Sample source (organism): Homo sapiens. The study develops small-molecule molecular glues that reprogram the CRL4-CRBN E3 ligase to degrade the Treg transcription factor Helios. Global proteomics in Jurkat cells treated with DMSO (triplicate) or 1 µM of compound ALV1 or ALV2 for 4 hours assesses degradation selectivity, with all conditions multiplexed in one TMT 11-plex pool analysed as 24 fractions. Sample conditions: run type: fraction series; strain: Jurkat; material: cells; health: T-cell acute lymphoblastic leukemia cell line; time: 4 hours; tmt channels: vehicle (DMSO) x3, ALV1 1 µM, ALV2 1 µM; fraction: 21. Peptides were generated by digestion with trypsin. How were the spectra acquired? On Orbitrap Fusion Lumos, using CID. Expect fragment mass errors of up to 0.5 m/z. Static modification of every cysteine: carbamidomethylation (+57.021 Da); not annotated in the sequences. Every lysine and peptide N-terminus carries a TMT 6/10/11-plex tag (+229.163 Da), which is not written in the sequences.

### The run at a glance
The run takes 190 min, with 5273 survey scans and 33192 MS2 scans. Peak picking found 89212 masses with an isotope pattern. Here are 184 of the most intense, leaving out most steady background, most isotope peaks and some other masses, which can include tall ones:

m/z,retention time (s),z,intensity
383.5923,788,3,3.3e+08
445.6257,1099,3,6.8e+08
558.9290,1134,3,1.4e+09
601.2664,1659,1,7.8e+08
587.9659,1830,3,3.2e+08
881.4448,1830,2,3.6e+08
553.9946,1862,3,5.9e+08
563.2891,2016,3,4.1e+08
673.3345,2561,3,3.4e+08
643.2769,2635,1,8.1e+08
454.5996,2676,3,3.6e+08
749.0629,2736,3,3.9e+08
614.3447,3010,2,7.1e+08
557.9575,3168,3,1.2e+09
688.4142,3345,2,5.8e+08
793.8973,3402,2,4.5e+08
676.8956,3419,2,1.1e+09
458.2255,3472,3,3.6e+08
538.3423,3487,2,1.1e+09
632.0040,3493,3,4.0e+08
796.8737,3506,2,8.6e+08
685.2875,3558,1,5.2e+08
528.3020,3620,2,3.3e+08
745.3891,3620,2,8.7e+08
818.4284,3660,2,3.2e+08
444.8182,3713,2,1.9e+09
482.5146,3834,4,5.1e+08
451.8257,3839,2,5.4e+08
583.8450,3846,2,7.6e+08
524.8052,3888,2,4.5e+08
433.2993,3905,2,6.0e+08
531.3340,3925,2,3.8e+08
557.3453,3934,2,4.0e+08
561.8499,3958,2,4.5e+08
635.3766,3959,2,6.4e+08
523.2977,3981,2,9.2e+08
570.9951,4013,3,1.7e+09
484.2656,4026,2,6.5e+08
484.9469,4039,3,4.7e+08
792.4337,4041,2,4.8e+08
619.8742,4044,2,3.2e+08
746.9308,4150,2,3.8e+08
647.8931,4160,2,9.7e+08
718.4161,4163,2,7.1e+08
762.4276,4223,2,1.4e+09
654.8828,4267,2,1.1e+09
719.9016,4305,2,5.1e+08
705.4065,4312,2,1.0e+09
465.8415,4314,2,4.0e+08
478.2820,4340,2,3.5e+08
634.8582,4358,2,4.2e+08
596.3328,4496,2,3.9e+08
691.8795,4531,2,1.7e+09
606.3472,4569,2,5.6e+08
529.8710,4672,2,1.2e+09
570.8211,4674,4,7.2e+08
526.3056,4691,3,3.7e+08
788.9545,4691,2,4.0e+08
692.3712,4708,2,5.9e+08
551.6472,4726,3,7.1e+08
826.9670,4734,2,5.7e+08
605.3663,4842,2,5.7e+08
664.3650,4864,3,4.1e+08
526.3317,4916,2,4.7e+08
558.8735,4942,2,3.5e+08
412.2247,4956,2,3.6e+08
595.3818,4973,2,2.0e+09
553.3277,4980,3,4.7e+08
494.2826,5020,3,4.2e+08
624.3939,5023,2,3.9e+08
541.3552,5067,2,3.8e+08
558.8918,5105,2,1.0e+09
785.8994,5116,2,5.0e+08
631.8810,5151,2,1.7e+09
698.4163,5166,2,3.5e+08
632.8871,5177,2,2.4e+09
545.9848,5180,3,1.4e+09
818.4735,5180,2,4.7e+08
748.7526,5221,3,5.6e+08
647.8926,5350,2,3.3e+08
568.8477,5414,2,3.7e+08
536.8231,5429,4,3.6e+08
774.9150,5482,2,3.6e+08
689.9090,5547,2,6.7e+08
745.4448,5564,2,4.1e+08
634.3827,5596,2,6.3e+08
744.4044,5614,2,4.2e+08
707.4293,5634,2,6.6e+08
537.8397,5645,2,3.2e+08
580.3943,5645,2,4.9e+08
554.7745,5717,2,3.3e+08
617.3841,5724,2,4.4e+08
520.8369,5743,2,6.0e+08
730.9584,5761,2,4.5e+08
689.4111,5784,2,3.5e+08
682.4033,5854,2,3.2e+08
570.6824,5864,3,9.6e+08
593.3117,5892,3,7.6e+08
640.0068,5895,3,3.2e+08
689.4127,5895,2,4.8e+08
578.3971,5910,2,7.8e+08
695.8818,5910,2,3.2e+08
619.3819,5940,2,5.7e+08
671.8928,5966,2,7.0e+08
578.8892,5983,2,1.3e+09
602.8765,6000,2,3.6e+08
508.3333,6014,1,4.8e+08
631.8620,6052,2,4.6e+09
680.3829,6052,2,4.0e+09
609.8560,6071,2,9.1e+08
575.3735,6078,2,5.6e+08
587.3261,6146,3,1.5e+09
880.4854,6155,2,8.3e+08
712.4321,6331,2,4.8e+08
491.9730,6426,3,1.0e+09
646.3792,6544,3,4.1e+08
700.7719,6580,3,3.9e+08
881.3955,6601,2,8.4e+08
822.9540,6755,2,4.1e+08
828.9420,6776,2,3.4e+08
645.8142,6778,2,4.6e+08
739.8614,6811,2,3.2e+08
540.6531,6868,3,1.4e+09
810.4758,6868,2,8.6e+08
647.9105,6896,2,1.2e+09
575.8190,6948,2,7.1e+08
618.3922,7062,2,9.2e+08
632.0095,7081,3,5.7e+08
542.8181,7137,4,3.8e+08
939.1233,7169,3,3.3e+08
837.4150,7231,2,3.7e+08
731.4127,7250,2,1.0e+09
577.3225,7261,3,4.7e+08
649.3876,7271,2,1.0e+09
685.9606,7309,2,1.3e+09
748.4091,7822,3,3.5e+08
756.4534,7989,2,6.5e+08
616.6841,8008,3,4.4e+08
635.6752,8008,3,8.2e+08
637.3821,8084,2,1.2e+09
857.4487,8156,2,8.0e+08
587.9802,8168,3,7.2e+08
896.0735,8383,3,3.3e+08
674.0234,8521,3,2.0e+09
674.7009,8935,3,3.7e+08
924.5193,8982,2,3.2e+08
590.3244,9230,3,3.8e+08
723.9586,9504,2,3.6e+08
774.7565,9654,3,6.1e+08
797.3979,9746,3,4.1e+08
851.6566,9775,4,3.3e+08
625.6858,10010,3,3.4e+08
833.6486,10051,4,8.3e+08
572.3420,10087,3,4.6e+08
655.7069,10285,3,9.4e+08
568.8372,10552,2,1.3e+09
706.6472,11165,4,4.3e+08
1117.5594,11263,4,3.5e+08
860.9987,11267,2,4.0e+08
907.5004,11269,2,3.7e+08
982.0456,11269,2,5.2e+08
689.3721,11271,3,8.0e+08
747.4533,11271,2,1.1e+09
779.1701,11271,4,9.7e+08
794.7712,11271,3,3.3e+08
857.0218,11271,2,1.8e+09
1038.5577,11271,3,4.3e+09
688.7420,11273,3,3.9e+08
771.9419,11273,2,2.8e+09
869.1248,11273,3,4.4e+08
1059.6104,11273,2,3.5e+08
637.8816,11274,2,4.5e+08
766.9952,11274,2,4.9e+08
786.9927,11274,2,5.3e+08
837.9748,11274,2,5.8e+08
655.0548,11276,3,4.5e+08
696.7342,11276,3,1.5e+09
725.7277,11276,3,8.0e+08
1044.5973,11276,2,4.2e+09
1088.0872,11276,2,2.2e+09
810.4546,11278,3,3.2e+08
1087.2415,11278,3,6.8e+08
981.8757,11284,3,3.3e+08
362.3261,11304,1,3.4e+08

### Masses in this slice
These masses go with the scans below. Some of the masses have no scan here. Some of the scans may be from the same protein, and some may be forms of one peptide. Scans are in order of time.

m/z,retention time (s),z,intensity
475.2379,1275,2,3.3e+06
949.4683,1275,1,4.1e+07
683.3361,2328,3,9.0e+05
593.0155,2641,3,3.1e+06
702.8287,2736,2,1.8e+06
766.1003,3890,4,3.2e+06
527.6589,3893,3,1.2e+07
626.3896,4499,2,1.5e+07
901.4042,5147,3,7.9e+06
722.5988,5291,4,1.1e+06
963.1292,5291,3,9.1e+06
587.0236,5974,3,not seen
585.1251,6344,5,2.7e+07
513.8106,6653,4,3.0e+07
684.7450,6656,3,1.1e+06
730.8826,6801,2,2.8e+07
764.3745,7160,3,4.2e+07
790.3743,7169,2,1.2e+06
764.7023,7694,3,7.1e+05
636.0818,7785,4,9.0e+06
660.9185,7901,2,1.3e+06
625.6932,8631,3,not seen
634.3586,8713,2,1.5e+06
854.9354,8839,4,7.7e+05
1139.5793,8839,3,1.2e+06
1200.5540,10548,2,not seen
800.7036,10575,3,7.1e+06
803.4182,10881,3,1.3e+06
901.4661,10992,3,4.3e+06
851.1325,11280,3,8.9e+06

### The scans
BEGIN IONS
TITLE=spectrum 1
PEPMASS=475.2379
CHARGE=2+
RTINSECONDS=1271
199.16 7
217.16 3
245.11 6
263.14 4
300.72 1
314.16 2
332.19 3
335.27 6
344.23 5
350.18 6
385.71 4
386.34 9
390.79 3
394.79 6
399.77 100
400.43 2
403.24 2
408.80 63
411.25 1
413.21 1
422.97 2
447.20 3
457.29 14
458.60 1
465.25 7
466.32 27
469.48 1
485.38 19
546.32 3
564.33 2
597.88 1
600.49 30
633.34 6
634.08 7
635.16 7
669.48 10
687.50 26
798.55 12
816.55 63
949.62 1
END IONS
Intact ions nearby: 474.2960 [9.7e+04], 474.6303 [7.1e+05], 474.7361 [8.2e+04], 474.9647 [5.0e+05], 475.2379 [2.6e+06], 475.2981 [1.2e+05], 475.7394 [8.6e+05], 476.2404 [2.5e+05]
Assignment: GVVDSED, 99%
Source protein: Heat shock protein HSP 90-beta (HSP90AB1, P08238) (or a close relative)
Fragment annotation: 816.55 is b6, 600.49 is b4, 466.32 is p-H2O²⁺, 687.50 is b5, 485.38 is b3, 457.29 is a3, 798.55 is b6-H2O, 669.48 is b5-H2O, 386.34 is b2, 465.25 is y4, 350.18 is y3, 245.11 is y2-H2O, 263.14 is y2, 332.19 is y3-H2O, 546.32 is y5-H2O, 447.20 is y4-H2O, 564.33 is y5

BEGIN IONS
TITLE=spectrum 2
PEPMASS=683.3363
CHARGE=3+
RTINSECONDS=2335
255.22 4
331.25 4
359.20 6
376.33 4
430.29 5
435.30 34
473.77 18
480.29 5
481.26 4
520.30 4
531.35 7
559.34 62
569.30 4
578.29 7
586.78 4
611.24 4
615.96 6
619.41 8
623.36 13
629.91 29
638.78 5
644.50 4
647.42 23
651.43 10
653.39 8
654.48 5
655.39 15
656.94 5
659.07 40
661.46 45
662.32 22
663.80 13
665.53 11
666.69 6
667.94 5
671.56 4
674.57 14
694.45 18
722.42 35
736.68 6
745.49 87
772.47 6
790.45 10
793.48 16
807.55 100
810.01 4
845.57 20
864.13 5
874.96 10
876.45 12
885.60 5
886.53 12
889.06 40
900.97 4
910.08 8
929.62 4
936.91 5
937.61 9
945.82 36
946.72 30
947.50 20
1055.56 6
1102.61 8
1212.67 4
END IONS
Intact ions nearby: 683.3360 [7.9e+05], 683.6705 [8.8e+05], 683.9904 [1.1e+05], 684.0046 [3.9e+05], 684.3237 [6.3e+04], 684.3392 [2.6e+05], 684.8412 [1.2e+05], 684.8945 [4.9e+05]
Assignment: EAEYPGPEREPEYPR, 99%
Source protein: Ubinuclein-2 (UBN2, Q6ZU65)
Fragment annotation: 807.55 is b12²⁺, 745.49 is y12²⁺, 559.34 is b3, 661.46 is y5, 889.06 is b13²⁺, 722.42 is b4, 435.30 is y3, 629.91 is b9²⁺, 662.32 is y5 iso1, 845.57 is y14²⁺, 473.77 is y7²⁺, 694.45 is b10²⁺ or a4, 663.80 is y11²⁺, 876.45 is b6, 790.45 is y6, 937.61 is b14²⁺, 1102.61 is b8, 531.35 is a3, 359.20 is b1, 772.47 is y6-H2O, 430.29 is b2, 586.78 is y9²⁺, 255.22 is y2-NH3, 810.01 is y13²⁺, 1212.67 is y10-NH3

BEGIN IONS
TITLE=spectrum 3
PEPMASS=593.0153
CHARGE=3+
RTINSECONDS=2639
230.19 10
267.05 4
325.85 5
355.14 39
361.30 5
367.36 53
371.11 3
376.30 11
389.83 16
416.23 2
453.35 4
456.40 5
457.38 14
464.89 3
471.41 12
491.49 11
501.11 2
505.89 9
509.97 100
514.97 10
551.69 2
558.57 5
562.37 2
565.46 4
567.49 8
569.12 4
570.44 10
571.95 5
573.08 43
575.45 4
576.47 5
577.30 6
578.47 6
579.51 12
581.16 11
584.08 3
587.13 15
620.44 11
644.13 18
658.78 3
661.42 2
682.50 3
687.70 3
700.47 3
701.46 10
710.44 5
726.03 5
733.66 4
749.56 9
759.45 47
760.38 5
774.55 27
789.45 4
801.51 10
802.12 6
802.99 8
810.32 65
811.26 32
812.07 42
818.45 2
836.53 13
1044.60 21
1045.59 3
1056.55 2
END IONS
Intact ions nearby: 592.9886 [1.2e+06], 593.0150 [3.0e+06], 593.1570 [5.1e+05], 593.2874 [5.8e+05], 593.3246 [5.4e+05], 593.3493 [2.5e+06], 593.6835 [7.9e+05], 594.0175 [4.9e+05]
Assignment: PSTEDLGDKK, 99%
Source protein: Small ubiquitin-related modifier 1 (SUMO1, P63165)
Fragment annotation: 509.97 is y5²⁺, 367.36 is y2²⁺, 759.45 is b5, 1044.60 is b8, 644.13 is b4, 587.13 is p-H2O³⁺, 376.30 is y1, 701.46 is b9²⁺, 567.49 is y6²⁺, 760.38 is b5 iso1, 726.03 is y9²⁺, 453.35 is y4²⁺, 733.66 is y2, 1045.59 is b8 iso1, 682.50 is y8²⁺

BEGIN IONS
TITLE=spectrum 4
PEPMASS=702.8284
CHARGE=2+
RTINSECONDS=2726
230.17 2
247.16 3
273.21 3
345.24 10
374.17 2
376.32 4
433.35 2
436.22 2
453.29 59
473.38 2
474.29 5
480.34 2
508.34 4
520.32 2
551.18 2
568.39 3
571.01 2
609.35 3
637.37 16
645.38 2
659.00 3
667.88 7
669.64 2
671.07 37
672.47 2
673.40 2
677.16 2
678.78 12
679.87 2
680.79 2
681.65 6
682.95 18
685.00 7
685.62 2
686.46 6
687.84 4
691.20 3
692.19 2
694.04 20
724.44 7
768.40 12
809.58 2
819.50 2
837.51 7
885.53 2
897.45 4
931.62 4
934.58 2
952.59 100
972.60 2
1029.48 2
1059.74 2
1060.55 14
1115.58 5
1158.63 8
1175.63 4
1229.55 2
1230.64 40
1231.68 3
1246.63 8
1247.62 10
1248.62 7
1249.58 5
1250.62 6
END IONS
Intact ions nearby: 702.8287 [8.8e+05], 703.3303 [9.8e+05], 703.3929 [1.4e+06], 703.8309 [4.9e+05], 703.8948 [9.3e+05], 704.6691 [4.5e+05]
Assignment: DYESLDYDR, 99%
Source protein: H(+)/Cl(-) exchange transporter 6 (CLCN6, P51797)
Fragment annotation: 952.59 is b6, 453.29 is y3, 1230.64 is b8, 694.04 is p-H2O²⁺, 637.37 is b3, 1060.55 is y8, 768.40 is y6, 345.24 is b1, 837.51 is b5, 724.44 is b4, 1115.58 is b7, 897.45 is y7, 508.34 is b2, 1231.68 is b8 iso1, 273.21 is y2-NH3, 568.39 is y4, 609.35 is a3, 436.22 is y3-NH3, 819.50 is b5-H2O, 934.58 is b6-H2O, 480.34 is a2

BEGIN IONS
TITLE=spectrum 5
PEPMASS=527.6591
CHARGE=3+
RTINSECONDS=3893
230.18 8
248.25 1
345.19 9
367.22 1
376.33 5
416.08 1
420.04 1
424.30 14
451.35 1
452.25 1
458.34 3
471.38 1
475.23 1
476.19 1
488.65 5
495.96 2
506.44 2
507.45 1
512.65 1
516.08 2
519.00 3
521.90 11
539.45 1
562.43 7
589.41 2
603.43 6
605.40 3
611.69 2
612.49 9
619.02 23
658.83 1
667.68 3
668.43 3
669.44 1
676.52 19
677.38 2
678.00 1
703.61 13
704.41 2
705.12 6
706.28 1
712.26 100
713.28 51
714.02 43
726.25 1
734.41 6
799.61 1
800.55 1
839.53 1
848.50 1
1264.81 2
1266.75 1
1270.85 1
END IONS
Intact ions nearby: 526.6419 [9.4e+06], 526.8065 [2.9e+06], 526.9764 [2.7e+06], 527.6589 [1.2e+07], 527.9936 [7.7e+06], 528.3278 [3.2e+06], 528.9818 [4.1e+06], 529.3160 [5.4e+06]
Assignment: DLFENKK, 99%
Source protein: Heat shock protein HSP 90-beta (HSP90AB1, P08238) (or a close relative)
Fragment annotation: 619.02 is y6²⁺, 424.30 is y3²⁺, 521.90 is p-H2O³⁺, 345.19 is b1, 562.43 is y5²⁺, 603.43 is b6²⁺, 734.41 is b4, 376.33 is y1, 458.34 is b2, 605.40 is b3, 848.50 is b5

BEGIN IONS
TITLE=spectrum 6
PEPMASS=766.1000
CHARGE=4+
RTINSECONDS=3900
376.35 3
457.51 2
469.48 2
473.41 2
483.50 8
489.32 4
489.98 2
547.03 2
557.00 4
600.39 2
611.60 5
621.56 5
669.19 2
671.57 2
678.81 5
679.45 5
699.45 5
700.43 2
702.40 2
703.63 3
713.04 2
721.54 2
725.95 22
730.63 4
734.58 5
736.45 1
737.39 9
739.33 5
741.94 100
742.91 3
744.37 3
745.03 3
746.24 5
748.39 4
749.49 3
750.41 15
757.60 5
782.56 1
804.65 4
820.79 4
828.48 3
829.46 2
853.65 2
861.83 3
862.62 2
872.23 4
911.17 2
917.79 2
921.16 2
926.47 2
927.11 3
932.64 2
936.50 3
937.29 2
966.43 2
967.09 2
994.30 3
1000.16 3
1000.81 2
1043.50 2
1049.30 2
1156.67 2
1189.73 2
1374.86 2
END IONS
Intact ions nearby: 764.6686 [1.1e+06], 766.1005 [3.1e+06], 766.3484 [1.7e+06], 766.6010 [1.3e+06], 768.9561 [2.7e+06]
Assignment: EGPGEEHFEDMAS[+79.9663]DEDM[+15.9949]KPK, 95%
Source protein: AT-rich interactive domain-containing protein 3A (ARID3A, Q99856)
Fragment annotation: 741.94 is p-H3PO4⁴⁺, 699.45 is b5, 678.81 is b10²⁺, 804.65 is y10-H3PO4²⁺, 489.32 is y4²⁺, 828.48 is b6, 744.37 is b11²⁺, 376.35 is y1, 1000.16 is y13-H3PO4²⁺, 936.50 is b15-H3PO4²⁺, 853.65 is y10²⁺, 911.17 is y11²⁺, 829.46 is b6 iso1, 700.43 is b5 iso1

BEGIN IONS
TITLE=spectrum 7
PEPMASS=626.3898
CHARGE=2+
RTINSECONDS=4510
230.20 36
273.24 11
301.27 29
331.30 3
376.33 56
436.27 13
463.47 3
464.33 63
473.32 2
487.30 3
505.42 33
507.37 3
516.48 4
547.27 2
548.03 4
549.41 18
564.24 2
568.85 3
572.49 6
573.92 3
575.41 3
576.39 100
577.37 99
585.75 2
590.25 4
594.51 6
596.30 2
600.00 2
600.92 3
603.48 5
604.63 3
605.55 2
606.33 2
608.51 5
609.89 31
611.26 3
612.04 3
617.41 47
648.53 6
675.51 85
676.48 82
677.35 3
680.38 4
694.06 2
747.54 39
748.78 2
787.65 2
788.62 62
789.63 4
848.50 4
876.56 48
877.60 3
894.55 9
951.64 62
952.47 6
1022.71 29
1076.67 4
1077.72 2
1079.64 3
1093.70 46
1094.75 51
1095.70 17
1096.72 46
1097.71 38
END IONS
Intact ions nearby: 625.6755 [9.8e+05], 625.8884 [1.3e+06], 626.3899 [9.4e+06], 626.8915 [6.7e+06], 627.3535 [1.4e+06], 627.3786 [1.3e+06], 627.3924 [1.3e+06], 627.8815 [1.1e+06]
Assignment: AYLVAEK, 99%
Source protein: Heat shock protein HSP 90-beta (HSP90AB1, P08238) (or a close relative)
Fragment annotation: 576.39 is y3, 675.51 is y4, 464.33 is b2, 951.64 is y6, 788.62 is y5, 376.33 is y1, 876.56 is b6, 617.41 is p-H2O²⁺, 747.54 is b5, 505.42 is y2, 301.27 is b1, 549.41 is a3, 436.27 is a2, 273.24 is a1, 648.53 is a4, 952.47 is y6 iso1, 789.63 is y5 iso1, 487.30 is y2-H2O, 877.60 is b6 iso1

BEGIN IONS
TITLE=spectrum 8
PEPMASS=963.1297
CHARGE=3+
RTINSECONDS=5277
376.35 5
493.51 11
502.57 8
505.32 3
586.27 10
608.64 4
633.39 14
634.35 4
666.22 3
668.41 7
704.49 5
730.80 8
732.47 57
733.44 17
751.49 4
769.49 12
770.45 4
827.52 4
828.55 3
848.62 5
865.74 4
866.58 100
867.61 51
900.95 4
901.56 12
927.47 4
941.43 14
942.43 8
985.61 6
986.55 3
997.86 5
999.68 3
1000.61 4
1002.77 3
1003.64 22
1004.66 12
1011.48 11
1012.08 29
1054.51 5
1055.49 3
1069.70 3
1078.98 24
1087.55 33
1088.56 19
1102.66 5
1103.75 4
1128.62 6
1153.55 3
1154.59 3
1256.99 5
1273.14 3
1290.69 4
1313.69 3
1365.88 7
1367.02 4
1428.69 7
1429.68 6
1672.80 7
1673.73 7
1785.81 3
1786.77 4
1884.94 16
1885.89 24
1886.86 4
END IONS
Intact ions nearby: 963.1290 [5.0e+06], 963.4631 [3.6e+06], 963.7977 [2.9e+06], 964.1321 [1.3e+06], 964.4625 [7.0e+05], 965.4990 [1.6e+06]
Assignment: NCEVPEEPEDEDLVHPTYEK, 99%
Source protein: MORC family CW-type zinc finger protein 3 (MORC3, Q14149)
Fragment annotation: 866.58 is y5, 732.47 is b4, 867.61 is y5 iso1, 1087.55 is b7, 1078.98 is y16²⁺, 1003.64 is y6, 1088.56 is b7 iso1, 733.44 is b4 iso1, 1884.94 is b14, 633.39 is b3, 941.43 is b6-NH3, 1004.66 is y6 iso1, 769.49 is y4, 493.51 is y6-H2O²⁺, 1011.48 is b15²⁺, 730.80 is y10²⁺, 942.43 is b6-NH3 iso1, 502.57 is y6²⁺, 1673.73 is b12 iso1, 1672.80 is b12, 1428.69 is b10, 668.41 is y3, 985.61 is y6-H2O, 1429.68 is b10 iso1, 848.62 is y5-H2O, 376.35 is y1, 1102.66 is y7, 704.49 is a4, 608.64 is y8²⁺, 634.35 is b3 iso1, 900.95 is y13²⁺, 751.49 is y4-H2O, 1103.75 is y7 iso1, 505.32 is y2, 986.55 is y6-H2O iso1, 1313.69 is b9, 1785.81 is b13

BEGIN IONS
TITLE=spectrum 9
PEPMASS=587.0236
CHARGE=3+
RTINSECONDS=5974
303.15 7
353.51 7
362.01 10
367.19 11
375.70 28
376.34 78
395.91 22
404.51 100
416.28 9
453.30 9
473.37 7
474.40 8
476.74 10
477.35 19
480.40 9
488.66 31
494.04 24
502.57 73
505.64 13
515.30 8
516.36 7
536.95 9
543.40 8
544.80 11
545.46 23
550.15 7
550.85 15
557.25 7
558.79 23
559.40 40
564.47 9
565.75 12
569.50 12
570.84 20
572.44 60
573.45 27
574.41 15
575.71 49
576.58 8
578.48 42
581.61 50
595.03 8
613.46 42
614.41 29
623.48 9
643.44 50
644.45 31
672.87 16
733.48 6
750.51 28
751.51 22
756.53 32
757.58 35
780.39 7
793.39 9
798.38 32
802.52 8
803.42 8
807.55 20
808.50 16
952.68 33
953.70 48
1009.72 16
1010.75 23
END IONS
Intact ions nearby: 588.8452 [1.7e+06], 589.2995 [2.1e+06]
Assignment: VGINHGPVIAGVIGAR, 99%
Source protein: Adenylate cyclase type 7 (ADCY7, P51828)
Fragment annotation: 404.51 is b6²⁺, 502.57 is b8²⁺, 572.44 is y6, 643.44 is y7, 613.46 is b4, 757.58 is b14²⁺, 952.68 is y10, 756.53 is y8, 375.70 is b5²⁺, 750.51 is b5, 573.45 is y6 iso1, 558.79 is b9²⁺, 807.55 is b6, 1009.72 is y11, 505.64 is y11²⁺, 476.74 is y10²⁺, 416.28 is y4, 515.30 is y5, 303.15 is y3, 733.48 is b5-NH3

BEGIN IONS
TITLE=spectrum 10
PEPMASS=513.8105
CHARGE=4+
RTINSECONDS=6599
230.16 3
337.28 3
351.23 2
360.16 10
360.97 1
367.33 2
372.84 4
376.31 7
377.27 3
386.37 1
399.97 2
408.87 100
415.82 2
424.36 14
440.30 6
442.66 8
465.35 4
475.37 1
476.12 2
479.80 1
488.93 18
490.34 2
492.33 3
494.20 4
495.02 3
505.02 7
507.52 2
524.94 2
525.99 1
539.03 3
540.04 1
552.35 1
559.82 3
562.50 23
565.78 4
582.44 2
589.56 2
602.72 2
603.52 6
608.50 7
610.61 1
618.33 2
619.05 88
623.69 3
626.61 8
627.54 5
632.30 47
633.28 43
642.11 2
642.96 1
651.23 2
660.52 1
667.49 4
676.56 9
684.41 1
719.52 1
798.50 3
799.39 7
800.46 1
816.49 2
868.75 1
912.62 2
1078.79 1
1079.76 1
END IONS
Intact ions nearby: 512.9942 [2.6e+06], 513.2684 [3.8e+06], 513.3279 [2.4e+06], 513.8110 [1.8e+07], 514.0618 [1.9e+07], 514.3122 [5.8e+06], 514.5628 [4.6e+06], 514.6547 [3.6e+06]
Relative to scan 5, the neutral mass is about 471.26 Da heavier. The peaks in common include that scan's y1, y3²⁺, y5²⁺ and y6²⁺.
Assignment: RAPFDLFENKK, 99%
Source protein: Heat shock protein HSP 90-beta (HSP90AB1, P08238) (or a close relative)
Fragment annotation: 408.87 is b5²⁺, 619.05 is y6²⁺, 562.50 is y5²⁺, 488.93 is y4²⁺, 424.36 is y3²⁺, 676.56 is y7²⁺, 376.31 is y1, 799.39 is b5-NH3, 440.30 is b2-NH3, 603.52 is b8²⁺, 667.49 is y7-H2O²⁺, 465.35 is b6²⁺, 539.03 is b7²⁺, 367.33 is y2²⁺, 800.46 is b5-NH3 iso1

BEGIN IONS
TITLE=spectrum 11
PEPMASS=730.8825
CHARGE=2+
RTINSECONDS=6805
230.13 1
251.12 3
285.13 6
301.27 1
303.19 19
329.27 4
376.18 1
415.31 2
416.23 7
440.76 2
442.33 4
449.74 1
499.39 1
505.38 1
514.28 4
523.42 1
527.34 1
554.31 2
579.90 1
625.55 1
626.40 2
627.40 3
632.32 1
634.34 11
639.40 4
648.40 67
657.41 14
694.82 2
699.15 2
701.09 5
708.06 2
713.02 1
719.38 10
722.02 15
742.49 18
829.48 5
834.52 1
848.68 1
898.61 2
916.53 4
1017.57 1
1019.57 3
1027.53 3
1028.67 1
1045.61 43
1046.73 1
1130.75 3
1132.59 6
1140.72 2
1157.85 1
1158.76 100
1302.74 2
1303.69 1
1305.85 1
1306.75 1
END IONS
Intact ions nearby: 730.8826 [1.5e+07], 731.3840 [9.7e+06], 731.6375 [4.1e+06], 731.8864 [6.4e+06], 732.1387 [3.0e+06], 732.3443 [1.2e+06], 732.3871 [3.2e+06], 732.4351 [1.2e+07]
Assignment: VIGQDSSEIHF, 99%
Source protein: Small ubiquitin-related modifier 1 (SUMO1, P63165) (or a close relative)
Fragment annotation: 1158.76 is b9, 648.40 is b10²⁺, 1045.61 is b8, 303.19 is y2, 742.49 is b5, 722.02 is p-H2O²⁺, 719.38 is y6, 416.23 is y3, 285.13 is y2-H2O, 1132.59 is y10, 829.48 is b6, 442.33 is b2, 329.27 is b1, 916.53 is b7, 1019.57 is y9, 1027.53 is b8-H2O, 627.40 is b4, 1130.75 is a9, 1046.73 is b8 iso1, 1028.67 is b8-H2O iso1

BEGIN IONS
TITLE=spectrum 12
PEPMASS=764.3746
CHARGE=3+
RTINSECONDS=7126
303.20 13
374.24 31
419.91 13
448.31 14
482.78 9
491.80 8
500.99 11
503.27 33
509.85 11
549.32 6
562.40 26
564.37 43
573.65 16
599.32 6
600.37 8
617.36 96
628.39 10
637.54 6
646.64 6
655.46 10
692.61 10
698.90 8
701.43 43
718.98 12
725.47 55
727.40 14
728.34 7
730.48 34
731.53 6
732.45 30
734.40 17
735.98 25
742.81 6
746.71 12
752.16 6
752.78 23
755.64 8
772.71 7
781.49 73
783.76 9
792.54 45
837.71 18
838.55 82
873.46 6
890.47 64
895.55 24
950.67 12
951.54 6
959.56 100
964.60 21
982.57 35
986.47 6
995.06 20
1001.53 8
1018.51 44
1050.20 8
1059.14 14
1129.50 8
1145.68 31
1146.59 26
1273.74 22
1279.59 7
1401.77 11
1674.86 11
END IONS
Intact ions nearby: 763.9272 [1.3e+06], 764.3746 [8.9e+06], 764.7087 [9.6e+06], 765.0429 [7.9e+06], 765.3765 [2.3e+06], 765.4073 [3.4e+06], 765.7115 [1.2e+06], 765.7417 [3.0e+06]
Assignment: NAFYIGSYQQCINEAQR, 99%
Source protein: Coatomer subunit epsilon (COPE, O14579)
Fragment annotation: 959.56 is b14²⁺, 617.36 is y5, 838.55 is b5, 781.49 is b11²⁺, 890.47 is y7, 725.47 is b4, 1018.51 is y8, 564.37 is b8-H2O²⁺, 701.43 is b10²⁺, 982.57 is b7, 730.48 is y6, 503.27 is y4, 1145.68 is b8, 374.24 is y3, 562.40 is b3, 895.55 is b6, 1273.74 is b9, 964.60 is b7-H2O, 995.06 is b15²⁺, 573.65 is b8²⁺ or y9²⁺, 727.40 is y12²⁺, 1059.14 is b16²⁺, 448.31 is b6²⁺, 419.91 is b5²⁺, 303.20 is y2, 950.67 is b14-H2O²⁺, 500.99 is y8-H2O²⁺, 1401.77 is b10, 1674.86 is b12, 509.85 is y8²⁺, 655.46 is y10²⁺, 628.39 is b9-H2O²⁺, 692.61 is b10-H2O²⁺, 783.76 is y13²⁺, 698.90 is y11²⁺, 1001.53 is y8-NH3, 1129.50 is y9-NH3, 1050.20 is b16-H2O²⁺, 491.80 is b7²⁺, 600.37 is y5-NH3, 772.71 is b11-H2O²⁺, 731.53 is y6 iso1, 599.32 is y5-H2O, 873.46 is y7-NH3, 637.54 is b9²⁺

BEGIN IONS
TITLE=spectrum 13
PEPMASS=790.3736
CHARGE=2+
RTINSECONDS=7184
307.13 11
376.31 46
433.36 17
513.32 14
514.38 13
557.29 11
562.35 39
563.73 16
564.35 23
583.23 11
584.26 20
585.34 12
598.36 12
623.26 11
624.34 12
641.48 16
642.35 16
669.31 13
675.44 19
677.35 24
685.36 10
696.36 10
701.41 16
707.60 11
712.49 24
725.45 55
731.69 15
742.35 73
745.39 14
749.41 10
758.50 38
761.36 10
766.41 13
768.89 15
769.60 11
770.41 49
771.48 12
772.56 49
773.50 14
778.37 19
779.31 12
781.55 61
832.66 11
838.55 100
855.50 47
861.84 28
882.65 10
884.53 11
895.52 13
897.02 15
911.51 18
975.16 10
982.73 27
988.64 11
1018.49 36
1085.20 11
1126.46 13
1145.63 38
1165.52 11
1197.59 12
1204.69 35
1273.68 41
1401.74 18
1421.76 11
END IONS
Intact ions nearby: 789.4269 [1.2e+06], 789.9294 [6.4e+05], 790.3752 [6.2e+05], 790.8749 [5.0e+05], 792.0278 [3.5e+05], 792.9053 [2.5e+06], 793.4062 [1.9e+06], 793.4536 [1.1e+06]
Compared with scan 12, the neutral mass is about 711.37 Da lighter. Recurring here: scan 12's b3, b4, b5, b6, b8, b9 and b10. Moved by the same mass: scan 12's y8 to 307.13 (y2 here).
Assignment: NAFYIGSYQQC, 99%
Source protein: Coatomer subunit epsilon (COPE, O14579)
Fragment annotation: 838.55 is b5, 742.35 is y6, 781.55 is p-H2O²⁺, 725.45 is b4, 855.50 is y7, 1273.68 is b9, 562.35 is b3, 1145.63 is b8, 1018.49 is y8, 1401.74 is b10, 895.52 is b6, 598.36 is y4, 307.13 is y2, 1165.52 is y9, 685.36 is y5

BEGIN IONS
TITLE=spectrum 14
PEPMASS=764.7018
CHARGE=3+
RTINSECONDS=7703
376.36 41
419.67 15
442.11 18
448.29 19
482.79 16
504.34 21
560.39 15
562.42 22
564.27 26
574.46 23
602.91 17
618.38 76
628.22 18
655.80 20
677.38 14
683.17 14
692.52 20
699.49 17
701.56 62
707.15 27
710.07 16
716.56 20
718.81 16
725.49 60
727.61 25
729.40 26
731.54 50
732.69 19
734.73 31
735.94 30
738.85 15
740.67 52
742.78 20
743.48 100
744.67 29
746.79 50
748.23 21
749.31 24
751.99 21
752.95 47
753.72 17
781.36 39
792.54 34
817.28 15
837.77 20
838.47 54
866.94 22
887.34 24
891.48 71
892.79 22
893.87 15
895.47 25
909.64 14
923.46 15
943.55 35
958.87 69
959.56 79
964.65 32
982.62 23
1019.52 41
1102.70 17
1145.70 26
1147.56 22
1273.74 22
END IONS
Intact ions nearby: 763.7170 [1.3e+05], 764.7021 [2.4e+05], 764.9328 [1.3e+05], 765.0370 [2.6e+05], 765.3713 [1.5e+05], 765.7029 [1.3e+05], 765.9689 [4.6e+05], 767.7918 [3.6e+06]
Compared with scan 12, this peptide measures about 0.98 Da heavier. The peaks in common include that scan's b4, b7, b8, b9, b10²⁺, b11²⁺, b14²⁺ and y10²⁺.
Assignment: NAFYIGSYQQCINEAQ[+0.9840]R, 85% / NAFYIGSYQQCIN[+0.9840]EAQR, 10%
Source protein: Coatomer subunit epsilon (COPE, O14579)
Fragment annotation (top candidate): 959.56 is b14²⁺, 618.38 is y5, 891.48 is y7, 701.56 is b10²⁺, 725.49 is b4, 731.54 is y6, 1019.52 is y8, 781.36 is b11²⁺, 1145.70 is b8, 574.46 is y9²⁺, 982.62 is b7, 562.42 is b3, 1147.56 is y9, 1273.74 is b9, 504.34 is y4, 655.80 is y10²⁺, 692.52 is b10-H2O²⁺, 732.69 is y6 iso1, 699.49 is y11²⁺

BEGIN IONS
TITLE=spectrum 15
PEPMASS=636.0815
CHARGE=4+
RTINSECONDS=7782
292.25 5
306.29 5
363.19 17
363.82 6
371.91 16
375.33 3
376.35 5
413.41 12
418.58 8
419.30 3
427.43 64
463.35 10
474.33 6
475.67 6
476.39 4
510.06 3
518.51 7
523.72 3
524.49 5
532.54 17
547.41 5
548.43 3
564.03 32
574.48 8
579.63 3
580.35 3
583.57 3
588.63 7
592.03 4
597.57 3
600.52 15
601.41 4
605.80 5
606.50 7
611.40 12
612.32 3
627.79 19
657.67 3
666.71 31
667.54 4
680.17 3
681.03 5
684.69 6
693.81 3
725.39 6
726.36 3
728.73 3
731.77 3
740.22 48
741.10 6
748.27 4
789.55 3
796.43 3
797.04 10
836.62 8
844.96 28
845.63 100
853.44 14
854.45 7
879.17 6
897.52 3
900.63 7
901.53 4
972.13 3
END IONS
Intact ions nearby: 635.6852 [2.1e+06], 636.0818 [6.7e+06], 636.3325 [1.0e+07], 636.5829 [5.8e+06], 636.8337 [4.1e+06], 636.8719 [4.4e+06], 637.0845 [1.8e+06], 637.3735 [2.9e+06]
Assignment: EDHNQPLFGVQFNWHSK, 99%
Source protein: Polycomb protein EED (EED, O75530)
Fragment annotation: 427.43 is b5²⁺, 740.22 is y10²⁺, 564.03 is y12³⁺, 666.71 is y9²⁺, 844.96 is y12²⁺, 532.54 is b7²⁺, 363.19 is b4²⁺, 600.52 is y3, 853.44 is b5, 611.40 is b3, 463.35 is y2, 854.45 is b5 iso1, 474.33 is b2, 725.39 is b4, 376.35 is y1, 601.41 is y3 iso1, 612.32 is b3 iso1, 726.36 is b4 iso1

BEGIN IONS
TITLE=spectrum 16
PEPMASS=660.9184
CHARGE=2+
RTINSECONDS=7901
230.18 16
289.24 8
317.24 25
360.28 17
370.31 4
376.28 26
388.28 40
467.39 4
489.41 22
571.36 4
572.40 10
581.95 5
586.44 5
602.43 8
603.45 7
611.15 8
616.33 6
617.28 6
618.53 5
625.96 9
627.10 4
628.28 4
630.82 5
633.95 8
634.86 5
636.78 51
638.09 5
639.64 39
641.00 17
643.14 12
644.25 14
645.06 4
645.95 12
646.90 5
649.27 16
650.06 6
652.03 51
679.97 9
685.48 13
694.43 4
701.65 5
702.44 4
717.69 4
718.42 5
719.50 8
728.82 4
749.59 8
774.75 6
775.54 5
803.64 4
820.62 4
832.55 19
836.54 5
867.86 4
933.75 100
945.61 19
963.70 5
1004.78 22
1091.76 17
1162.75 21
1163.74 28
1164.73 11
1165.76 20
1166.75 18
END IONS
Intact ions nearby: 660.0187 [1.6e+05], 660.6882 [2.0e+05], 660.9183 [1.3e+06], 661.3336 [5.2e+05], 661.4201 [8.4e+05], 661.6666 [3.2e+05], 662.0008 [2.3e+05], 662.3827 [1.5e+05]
Assignment: SAPSLFLK, 99%
Source protein: CCR4-NOT transcription complex subunit 10 (CNOT10, Q9H9A5)
Fragment annotation: 933.75 is y6, 652.03 is p-H2O²⁺, 388.28 is b2, 376.28 is y1, 317.24 is b1, 1004.78 is y7, 489.41 is y2, 945.61 is b7, 832.55 is b6, 360.28 is a2, 685.48 is b5, 572.40 is b4, 749.59 is y4, 289.24 is a1, 618.53 is y3-H2O, 836.54 is y5, 370.31 is b2-H2O

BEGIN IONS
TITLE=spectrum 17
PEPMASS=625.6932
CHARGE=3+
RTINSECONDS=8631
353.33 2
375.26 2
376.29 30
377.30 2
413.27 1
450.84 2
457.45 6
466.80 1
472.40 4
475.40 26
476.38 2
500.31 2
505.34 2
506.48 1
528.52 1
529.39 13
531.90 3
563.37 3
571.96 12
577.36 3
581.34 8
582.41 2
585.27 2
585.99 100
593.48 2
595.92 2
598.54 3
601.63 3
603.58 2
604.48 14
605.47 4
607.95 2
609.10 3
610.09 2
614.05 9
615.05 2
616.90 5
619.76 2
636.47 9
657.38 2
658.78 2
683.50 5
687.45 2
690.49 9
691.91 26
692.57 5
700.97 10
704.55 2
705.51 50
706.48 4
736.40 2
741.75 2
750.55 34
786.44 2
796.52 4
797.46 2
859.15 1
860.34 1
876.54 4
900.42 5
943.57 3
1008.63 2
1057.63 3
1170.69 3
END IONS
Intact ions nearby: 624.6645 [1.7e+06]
Assignment: NLPEIM[+15.9949]NITEVK, 99%
Source protein: EKC/KEOPS complex subunit TPRKB (TPRKB, Q9Y3C4)
Fragment annotation: 585.99 is b8²⁺, 705.51 is y4, 750.55 is b11²⁺, 376.29 is y1, 475.40 is y2, 691.91 is b10-H2O²⁺, 604.48 is y3, 529.39 is b7²⁺, 700.97 is b10²⁺ or y10-H2O²⁺, 636.47 is b9²⁺, 683.50 is b4, 472.40 is b6²⁺, 706.48 is y4 iso1, 796.52 is b5, 605.47 is y3 iso1, 1170.69 is b8, 943.57 is b6, 1057.63 is b7, 687.45 is y4-H2O, 377.30 is y1 iso1, 476.38 is y2 iso1, 797.46 is b5 iso1

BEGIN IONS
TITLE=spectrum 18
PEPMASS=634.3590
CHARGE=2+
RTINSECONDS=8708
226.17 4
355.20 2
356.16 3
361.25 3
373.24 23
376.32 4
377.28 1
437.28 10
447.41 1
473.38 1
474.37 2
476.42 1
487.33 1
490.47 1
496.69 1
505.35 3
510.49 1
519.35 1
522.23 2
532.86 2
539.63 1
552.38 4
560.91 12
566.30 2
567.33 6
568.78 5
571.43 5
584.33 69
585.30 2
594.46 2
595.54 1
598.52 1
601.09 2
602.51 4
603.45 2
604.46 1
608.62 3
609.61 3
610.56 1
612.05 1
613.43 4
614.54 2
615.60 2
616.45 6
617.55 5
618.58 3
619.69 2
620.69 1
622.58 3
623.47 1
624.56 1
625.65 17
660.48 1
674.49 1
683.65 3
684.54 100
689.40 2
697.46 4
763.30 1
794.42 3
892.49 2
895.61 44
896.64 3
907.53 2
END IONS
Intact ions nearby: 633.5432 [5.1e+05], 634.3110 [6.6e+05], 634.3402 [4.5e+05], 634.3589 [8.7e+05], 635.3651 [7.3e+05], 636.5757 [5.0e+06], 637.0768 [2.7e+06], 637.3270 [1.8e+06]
Assignment: IDIIPNPQE, 99%
Source protein: Heat shock protein HSP 90-beta (HSP90AB1, P08238) (or a close relative)
Fragment annotation: 684.54 is b4, 584.33 is y5, 895.61 is b6, 373.24 is y3, 625.65 is p-H2O²⁺, 567.33 is y5-NH3, 571.43 is b3, 697.46 is y6, 896.64 is b6 iso1, 356.16 is y3-NH3, 907.53 is y8-H2O, 585.30 is y5 iso1

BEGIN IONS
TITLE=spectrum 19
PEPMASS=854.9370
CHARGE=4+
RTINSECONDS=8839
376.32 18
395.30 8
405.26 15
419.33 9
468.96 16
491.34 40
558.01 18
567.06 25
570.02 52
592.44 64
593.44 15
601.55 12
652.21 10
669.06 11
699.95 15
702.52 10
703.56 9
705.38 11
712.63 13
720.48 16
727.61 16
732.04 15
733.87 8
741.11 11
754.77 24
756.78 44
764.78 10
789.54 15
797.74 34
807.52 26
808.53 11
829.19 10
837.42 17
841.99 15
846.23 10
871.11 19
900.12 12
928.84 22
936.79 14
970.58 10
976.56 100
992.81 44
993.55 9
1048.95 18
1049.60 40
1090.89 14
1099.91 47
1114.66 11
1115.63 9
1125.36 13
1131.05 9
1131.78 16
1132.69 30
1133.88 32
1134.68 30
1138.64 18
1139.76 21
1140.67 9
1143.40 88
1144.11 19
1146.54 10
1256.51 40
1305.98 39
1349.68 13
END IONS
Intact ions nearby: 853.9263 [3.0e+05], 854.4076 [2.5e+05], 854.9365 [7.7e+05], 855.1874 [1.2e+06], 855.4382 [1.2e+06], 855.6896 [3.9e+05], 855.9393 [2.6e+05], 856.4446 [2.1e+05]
Assignment: HLGADNVSDPTSGLDFQLTSPEVSQTDK, 99%
Source protein: DENN domain-containing protein 1B (DENND1B, Q6P3S1)
Fragment annotation: 1143.40 is b20²⁺, 592.44 is y3, 570.02 is b9²⁺, 1099.91 is b19²⁺, 992.81 is b17²⁺, 1256.51 is b22²⁺, 491.34 is y2, 1305.98 is b23²⁺, 797.74 is b14²⁺, 1132.69 is y8, 807.52 is y5, 567.06 is y8²⁺, 928.84 is b16²⁺, 1048.95 is b18²⁺, 376.32 is y1, 1138.64 is b9, 837.42 is b6, 468.96 is b7²⁺, 720.48 is y4, 789.54 is y5-H2O, 593.44 is y3 iso1, 712.63 is b12²⁺, 1114.66 is y8-H2O, 669.06 is b11²⁺, 808.53 is y5 iso1, 741.11 is b13²⁺, 419.33 is b6²⁺, 395.30 is y5-H2O²⁺

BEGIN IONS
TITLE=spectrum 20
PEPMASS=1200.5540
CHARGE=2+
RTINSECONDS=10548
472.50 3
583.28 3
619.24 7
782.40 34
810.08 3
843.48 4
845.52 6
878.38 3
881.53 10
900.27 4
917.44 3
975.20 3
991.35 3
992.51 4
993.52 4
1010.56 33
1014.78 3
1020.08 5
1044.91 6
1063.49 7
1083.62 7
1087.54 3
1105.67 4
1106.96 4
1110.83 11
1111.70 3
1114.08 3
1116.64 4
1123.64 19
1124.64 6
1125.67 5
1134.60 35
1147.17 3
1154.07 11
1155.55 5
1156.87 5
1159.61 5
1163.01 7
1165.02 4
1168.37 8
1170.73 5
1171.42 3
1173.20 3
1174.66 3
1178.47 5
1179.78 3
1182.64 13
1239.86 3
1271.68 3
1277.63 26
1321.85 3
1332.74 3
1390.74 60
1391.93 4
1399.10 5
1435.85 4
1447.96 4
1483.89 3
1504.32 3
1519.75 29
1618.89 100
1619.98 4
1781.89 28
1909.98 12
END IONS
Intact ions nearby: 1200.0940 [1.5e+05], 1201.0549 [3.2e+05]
Assignment: ELGM[+15.9949]EEEDVIEVYQEQTGG, 99%
Source protein: Small ubiquitin-related modifier 1 (SUMO1, P63165)
Fragment annotation: 1618.89 is b12, 1390.74 is b10, 782.40 is y7, 1010.56 is y9, 1519.75 is b11, 1781.89 is b13, 1277.63 is b9, 1123.64 is y10, 1909.98 is b14, 881.53 is y8, 1063.49 is b7, 619.24 is y6, 1124.64 is y10 iso1, 1178.47 is b8, 993.52 is y9-NH3, 1619.98 is b12 iso1, 992.51 is y9-H2O, 1105.67 is y10-H2O, 1391.93 is b10 iso1, 917.44 is b6-NH3, 472.50 is b2

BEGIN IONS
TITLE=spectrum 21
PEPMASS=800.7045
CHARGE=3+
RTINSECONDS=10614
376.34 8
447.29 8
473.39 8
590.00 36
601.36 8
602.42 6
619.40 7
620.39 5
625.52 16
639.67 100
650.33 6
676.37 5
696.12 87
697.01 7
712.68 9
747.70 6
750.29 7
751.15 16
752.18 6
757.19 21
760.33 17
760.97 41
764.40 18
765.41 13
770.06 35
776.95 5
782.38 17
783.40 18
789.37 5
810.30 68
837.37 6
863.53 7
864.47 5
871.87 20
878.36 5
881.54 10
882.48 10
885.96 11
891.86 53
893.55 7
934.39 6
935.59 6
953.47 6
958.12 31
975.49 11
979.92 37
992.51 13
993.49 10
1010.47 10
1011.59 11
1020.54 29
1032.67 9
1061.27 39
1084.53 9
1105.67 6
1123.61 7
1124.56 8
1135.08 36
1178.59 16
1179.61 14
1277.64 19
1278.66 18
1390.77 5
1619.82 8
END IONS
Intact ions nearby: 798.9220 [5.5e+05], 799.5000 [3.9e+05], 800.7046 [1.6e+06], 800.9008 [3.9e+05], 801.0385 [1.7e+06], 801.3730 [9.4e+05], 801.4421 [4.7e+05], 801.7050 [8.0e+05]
Same neutral mass as scan 20, at another charge. The peaks in common include that scan's b8, b9, b10, y6, y7, y8, y9 and y10.
Assignment: ELGM[+15.9949]EEEDVIEVYQEQTGG, 90%
Source protein: Small ubiquitin-related modifier 1 (SUMO1, P63165)
Fragment annotation: 639.67 is b9²⁺, 696.12 is b10²⁺, 810.30 is b12²⁺, 891.86 is b13²⁺, 590.00 is b8²⁺, 1277.64 is b9, 764.40 is y7-H2O, 1278.66 is b9 iso1, 760.33 is b11²⁺, 782.38 is y7, 1178.59 is b8, 1179.61 is b8 iso1, 992.51 is y9-H2O, 993.49 is y9-H2O iso1, 881.54 is y8, 1010.47 is y9, 601.36 is y6-H2O, 473.39 is y5-H2O, 863.53 is y8-H2O, 1123.61 is y10, 619.40 is y6, 1105.67 is y10-H2O, 934.39 is b6, 1390.77 is b10, 676.37 is b4, 789.37 is y14-H2O²⁺

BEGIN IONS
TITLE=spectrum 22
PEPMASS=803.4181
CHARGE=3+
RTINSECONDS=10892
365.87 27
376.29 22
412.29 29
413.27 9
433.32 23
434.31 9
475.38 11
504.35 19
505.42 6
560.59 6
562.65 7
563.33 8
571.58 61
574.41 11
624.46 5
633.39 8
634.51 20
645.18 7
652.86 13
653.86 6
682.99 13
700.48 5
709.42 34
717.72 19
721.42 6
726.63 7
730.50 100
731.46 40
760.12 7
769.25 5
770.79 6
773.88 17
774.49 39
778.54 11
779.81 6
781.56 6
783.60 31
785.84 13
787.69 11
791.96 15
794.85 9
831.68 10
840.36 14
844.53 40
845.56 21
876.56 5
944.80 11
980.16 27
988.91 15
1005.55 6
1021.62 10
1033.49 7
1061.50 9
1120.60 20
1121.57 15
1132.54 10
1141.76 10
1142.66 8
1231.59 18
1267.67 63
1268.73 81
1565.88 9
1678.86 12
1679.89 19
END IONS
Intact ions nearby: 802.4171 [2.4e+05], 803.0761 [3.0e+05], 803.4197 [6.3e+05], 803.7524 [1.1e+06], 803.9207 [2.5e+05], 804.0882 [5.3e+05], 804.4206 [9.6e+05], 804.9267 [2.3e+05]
Assignment: LQFEEEDFPSLNPEAGK, 99%
Source protein: Vasculin-like protein 1 (GPBP1L1, Q9HC44)
Fragment annotation: 730.50 is y5, 1267.67 is b8, 571.58 is y9²⁺, 844.53 is y6, 731.46 is y5 iso1, 365.87 is y5²⁺, 433.32 is y2, 376.29 is y1, 845.56 is y6 iso1, 634.51 is b8²⁺, 1120.60 is b7, 504.35 is y3, 773.88 is b11-H2O²⁺, 988.91 is b15²⁺, 1121.57 is b7 iso1, 840.36 is b12²⁺, 682.99 is b9²⁺, 1678.86 is b12, 1141.76 is y9, 831.68 is y13²⁺, 434.31 is y2 iso1, 1142.66 is y9 iso1, 633.39 is y4, 645.18 is y10²⁺, 1033.49 is y16²⁺, 726.63 is b10²⁺, 1005.55 is b6, 505.42 is y3 iso1, 876.56 is b5

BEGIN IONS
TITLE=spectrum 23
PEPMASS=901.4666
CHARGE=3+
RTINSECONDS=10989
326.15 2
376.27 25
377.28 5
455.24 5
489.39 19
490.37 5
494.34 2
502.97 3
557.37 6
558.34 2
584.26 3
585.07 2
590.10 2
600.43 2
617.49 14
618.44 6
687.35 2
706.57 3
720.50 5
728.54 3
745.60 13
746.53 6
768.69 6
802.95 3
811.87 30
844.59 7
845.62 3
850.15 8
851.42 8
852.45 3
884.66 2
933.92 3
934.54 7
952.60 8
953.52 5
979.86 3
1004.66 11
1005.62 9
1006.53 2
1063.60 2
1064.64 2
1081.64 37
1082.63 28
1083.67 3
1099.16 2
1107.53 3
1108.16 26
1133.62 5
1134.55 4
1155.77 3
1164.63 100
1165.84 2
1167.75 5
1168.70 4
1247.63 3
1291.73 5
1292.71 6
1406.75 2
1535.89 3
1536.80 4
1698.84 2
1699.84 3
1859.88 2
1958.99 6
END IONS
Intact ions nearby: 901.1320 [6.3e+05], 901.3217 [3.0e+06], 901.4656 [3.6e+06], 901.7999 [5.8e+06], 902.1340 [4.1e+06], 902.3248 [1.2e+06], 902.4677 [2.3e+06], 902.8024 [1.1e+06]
Assignment: EVVYMTEPIDEYCVQQLK, 99%
Source protein: Heat shock protein HSP 90-beta (HSP90AB1, P08238) (or a close relative)
Fragment annotation: 1081.64 is b7, 811.87 is y11²⁺, 1082.63 is b7 iso1, 376.27 is y1, 489.39 is y2, 617.49 is y3, 745.60 is y4, 1004.66 is y6, 1005.62 is y6 iso1, 851.42 is b5, 952.60 is b6, 850.15 is b12²⁺, 934.54 is b6-H2O, 844.59 is y5, 746.53 is y4 iso1, 618.44 is y3 iso1, 557.37 is b3, 720.50 is b4, 377.28 is y1 iso1, 1291.73 is b9, 490.37 is y2 iso1, 1167.75 is y7, 953.52 is b6 iso1, 1168.70 is y7 iso1, 845.62 is y5 iso1, 706.57 is y9²⁺, 1535.89 is b11, 852.45 is b5 iso1, 1699.84 is b12 iso1, 1107.53 is b16²⁺, 728.54 is y4-NH3, 502.97 is y6²⁺, 1698.84 is b12, 1406.75 is b10, 1063.60 is b7-H2O, 558.34 is b3 iso1, 1064.64 is b7-H2O iso1

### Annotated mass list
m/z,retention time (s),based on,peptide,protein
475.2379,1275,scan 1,GVVDSED,HSP90AB1 (or a close relative)
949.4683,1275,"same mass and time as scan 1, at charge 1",GVVDSED,HSP90AB1 (or a close relative)
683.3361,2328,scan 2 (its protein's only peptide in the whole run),EAEYPGPEREPEYPR,UBN2 (rests on one peptide)
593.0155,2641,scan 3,PSTEDLGDKK,SUMO1
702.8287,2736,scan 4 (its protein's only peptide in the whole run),DYESLDYDR,CLCN6 (rests on one peptide)
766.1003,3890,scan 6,EGPGEEHFEDMAS[+79.9663]DEDM[+15.9949]KPK,ARID3A
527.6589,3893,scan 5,DLFENKK,HSP90AB1 (or a close relative)
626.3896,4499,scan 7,AYLVAEK,HSP90AB1 (or a close relative)
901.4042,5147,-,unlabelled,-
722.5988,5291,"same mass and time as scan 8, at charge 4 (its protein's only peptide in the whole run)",NCEVPEEPEDEDLVHPTYEK,MORC3 (rests on one peptide)
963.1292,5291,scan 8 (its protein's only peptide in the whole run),NCEVPEEPEDEDLVHPTYEK,MORC3 (rests on one peptide)
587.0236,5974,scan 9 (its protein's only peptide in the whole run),VGINHGPVIAGVIGAR,ADCY7 (rests on one peptide)
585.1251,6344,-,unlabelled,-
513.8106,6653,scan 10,RAPFDLFENKK,HSP90AB1 (or a close relative)
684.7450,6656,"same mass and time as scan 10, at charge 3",RAPFDLFENKK,HSP90AB1 (or a close relative)
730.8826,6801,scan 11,VIGQDSSEIHF,SUMO1 (or a close relative)
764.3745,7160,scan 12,NAFYIGSYQQCINEAQR,COPE
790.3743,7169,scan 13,NAFYIGSYQQC,COPE
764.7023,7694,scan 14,NAFYIGSYQQCINEAQ[+0.9840]R (site uncertain),COPE
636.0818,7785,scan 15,EDHNQPLFGVQFNWHSK,EED
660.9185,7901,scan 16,SAPSLFLK,CNOT10
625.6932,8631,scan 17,NLPEIM[+15.9949]NITEVK,TPRKB
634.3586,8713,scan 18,IDIIPNPQE,HSP90AB1 (or a close relative)
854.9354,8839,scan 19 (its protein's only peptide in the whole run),HLGADNVSDPTSGLDFQLTSPEVSQTDK,DENND1B (rests on one peptide)
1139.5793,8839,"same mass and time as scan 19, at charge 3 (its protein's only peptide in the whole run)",HLGADNVSDPTSGLDFQLTSPEVSQTDK,DENND1B (rests on one peptide)
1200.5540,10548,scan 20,ELGM[+15.9949]EEEDVIEVYQEQTGG,SUMO1
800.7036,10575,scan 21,ELGM[+15.9949]EEEDVIEVYQEQTGG,SUMO1
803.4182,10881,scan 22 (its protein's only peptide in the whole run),LQFEEEDFPSLNPEAGK,GPBP1L1 (rests on one peptide)
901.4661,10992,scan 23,EVVYMTEPIDEYCVQQLK,HSP90AB1 (or a close relative)
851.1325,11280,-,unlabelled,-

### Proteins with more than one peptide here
- Scans 1, 5, 7, 10, 18 and 23: 6 peptides of Heat shock protein HSP 90-beta (HSP90AB1, P08238). These scans cover residues 73-81, 136-142, 338-348, 379-385 and 509-526 of its 724 residues. Each could also come from a close relative.
- Scans 3, 11, 20 and 21: 3 peptides of Small ubiquitin-related modifier 1 (SUMO1, P63165). These scans cover residues 8-17, 26-36 and 79-97 of its 101 residues. 1 of the peptides could also come from a close relative.
- Scans 12, 13 and 14: 2 peptides of Coatomer subunit epsilon (COPE, O14579). These scans cover residues 24-40 of its 308 residues.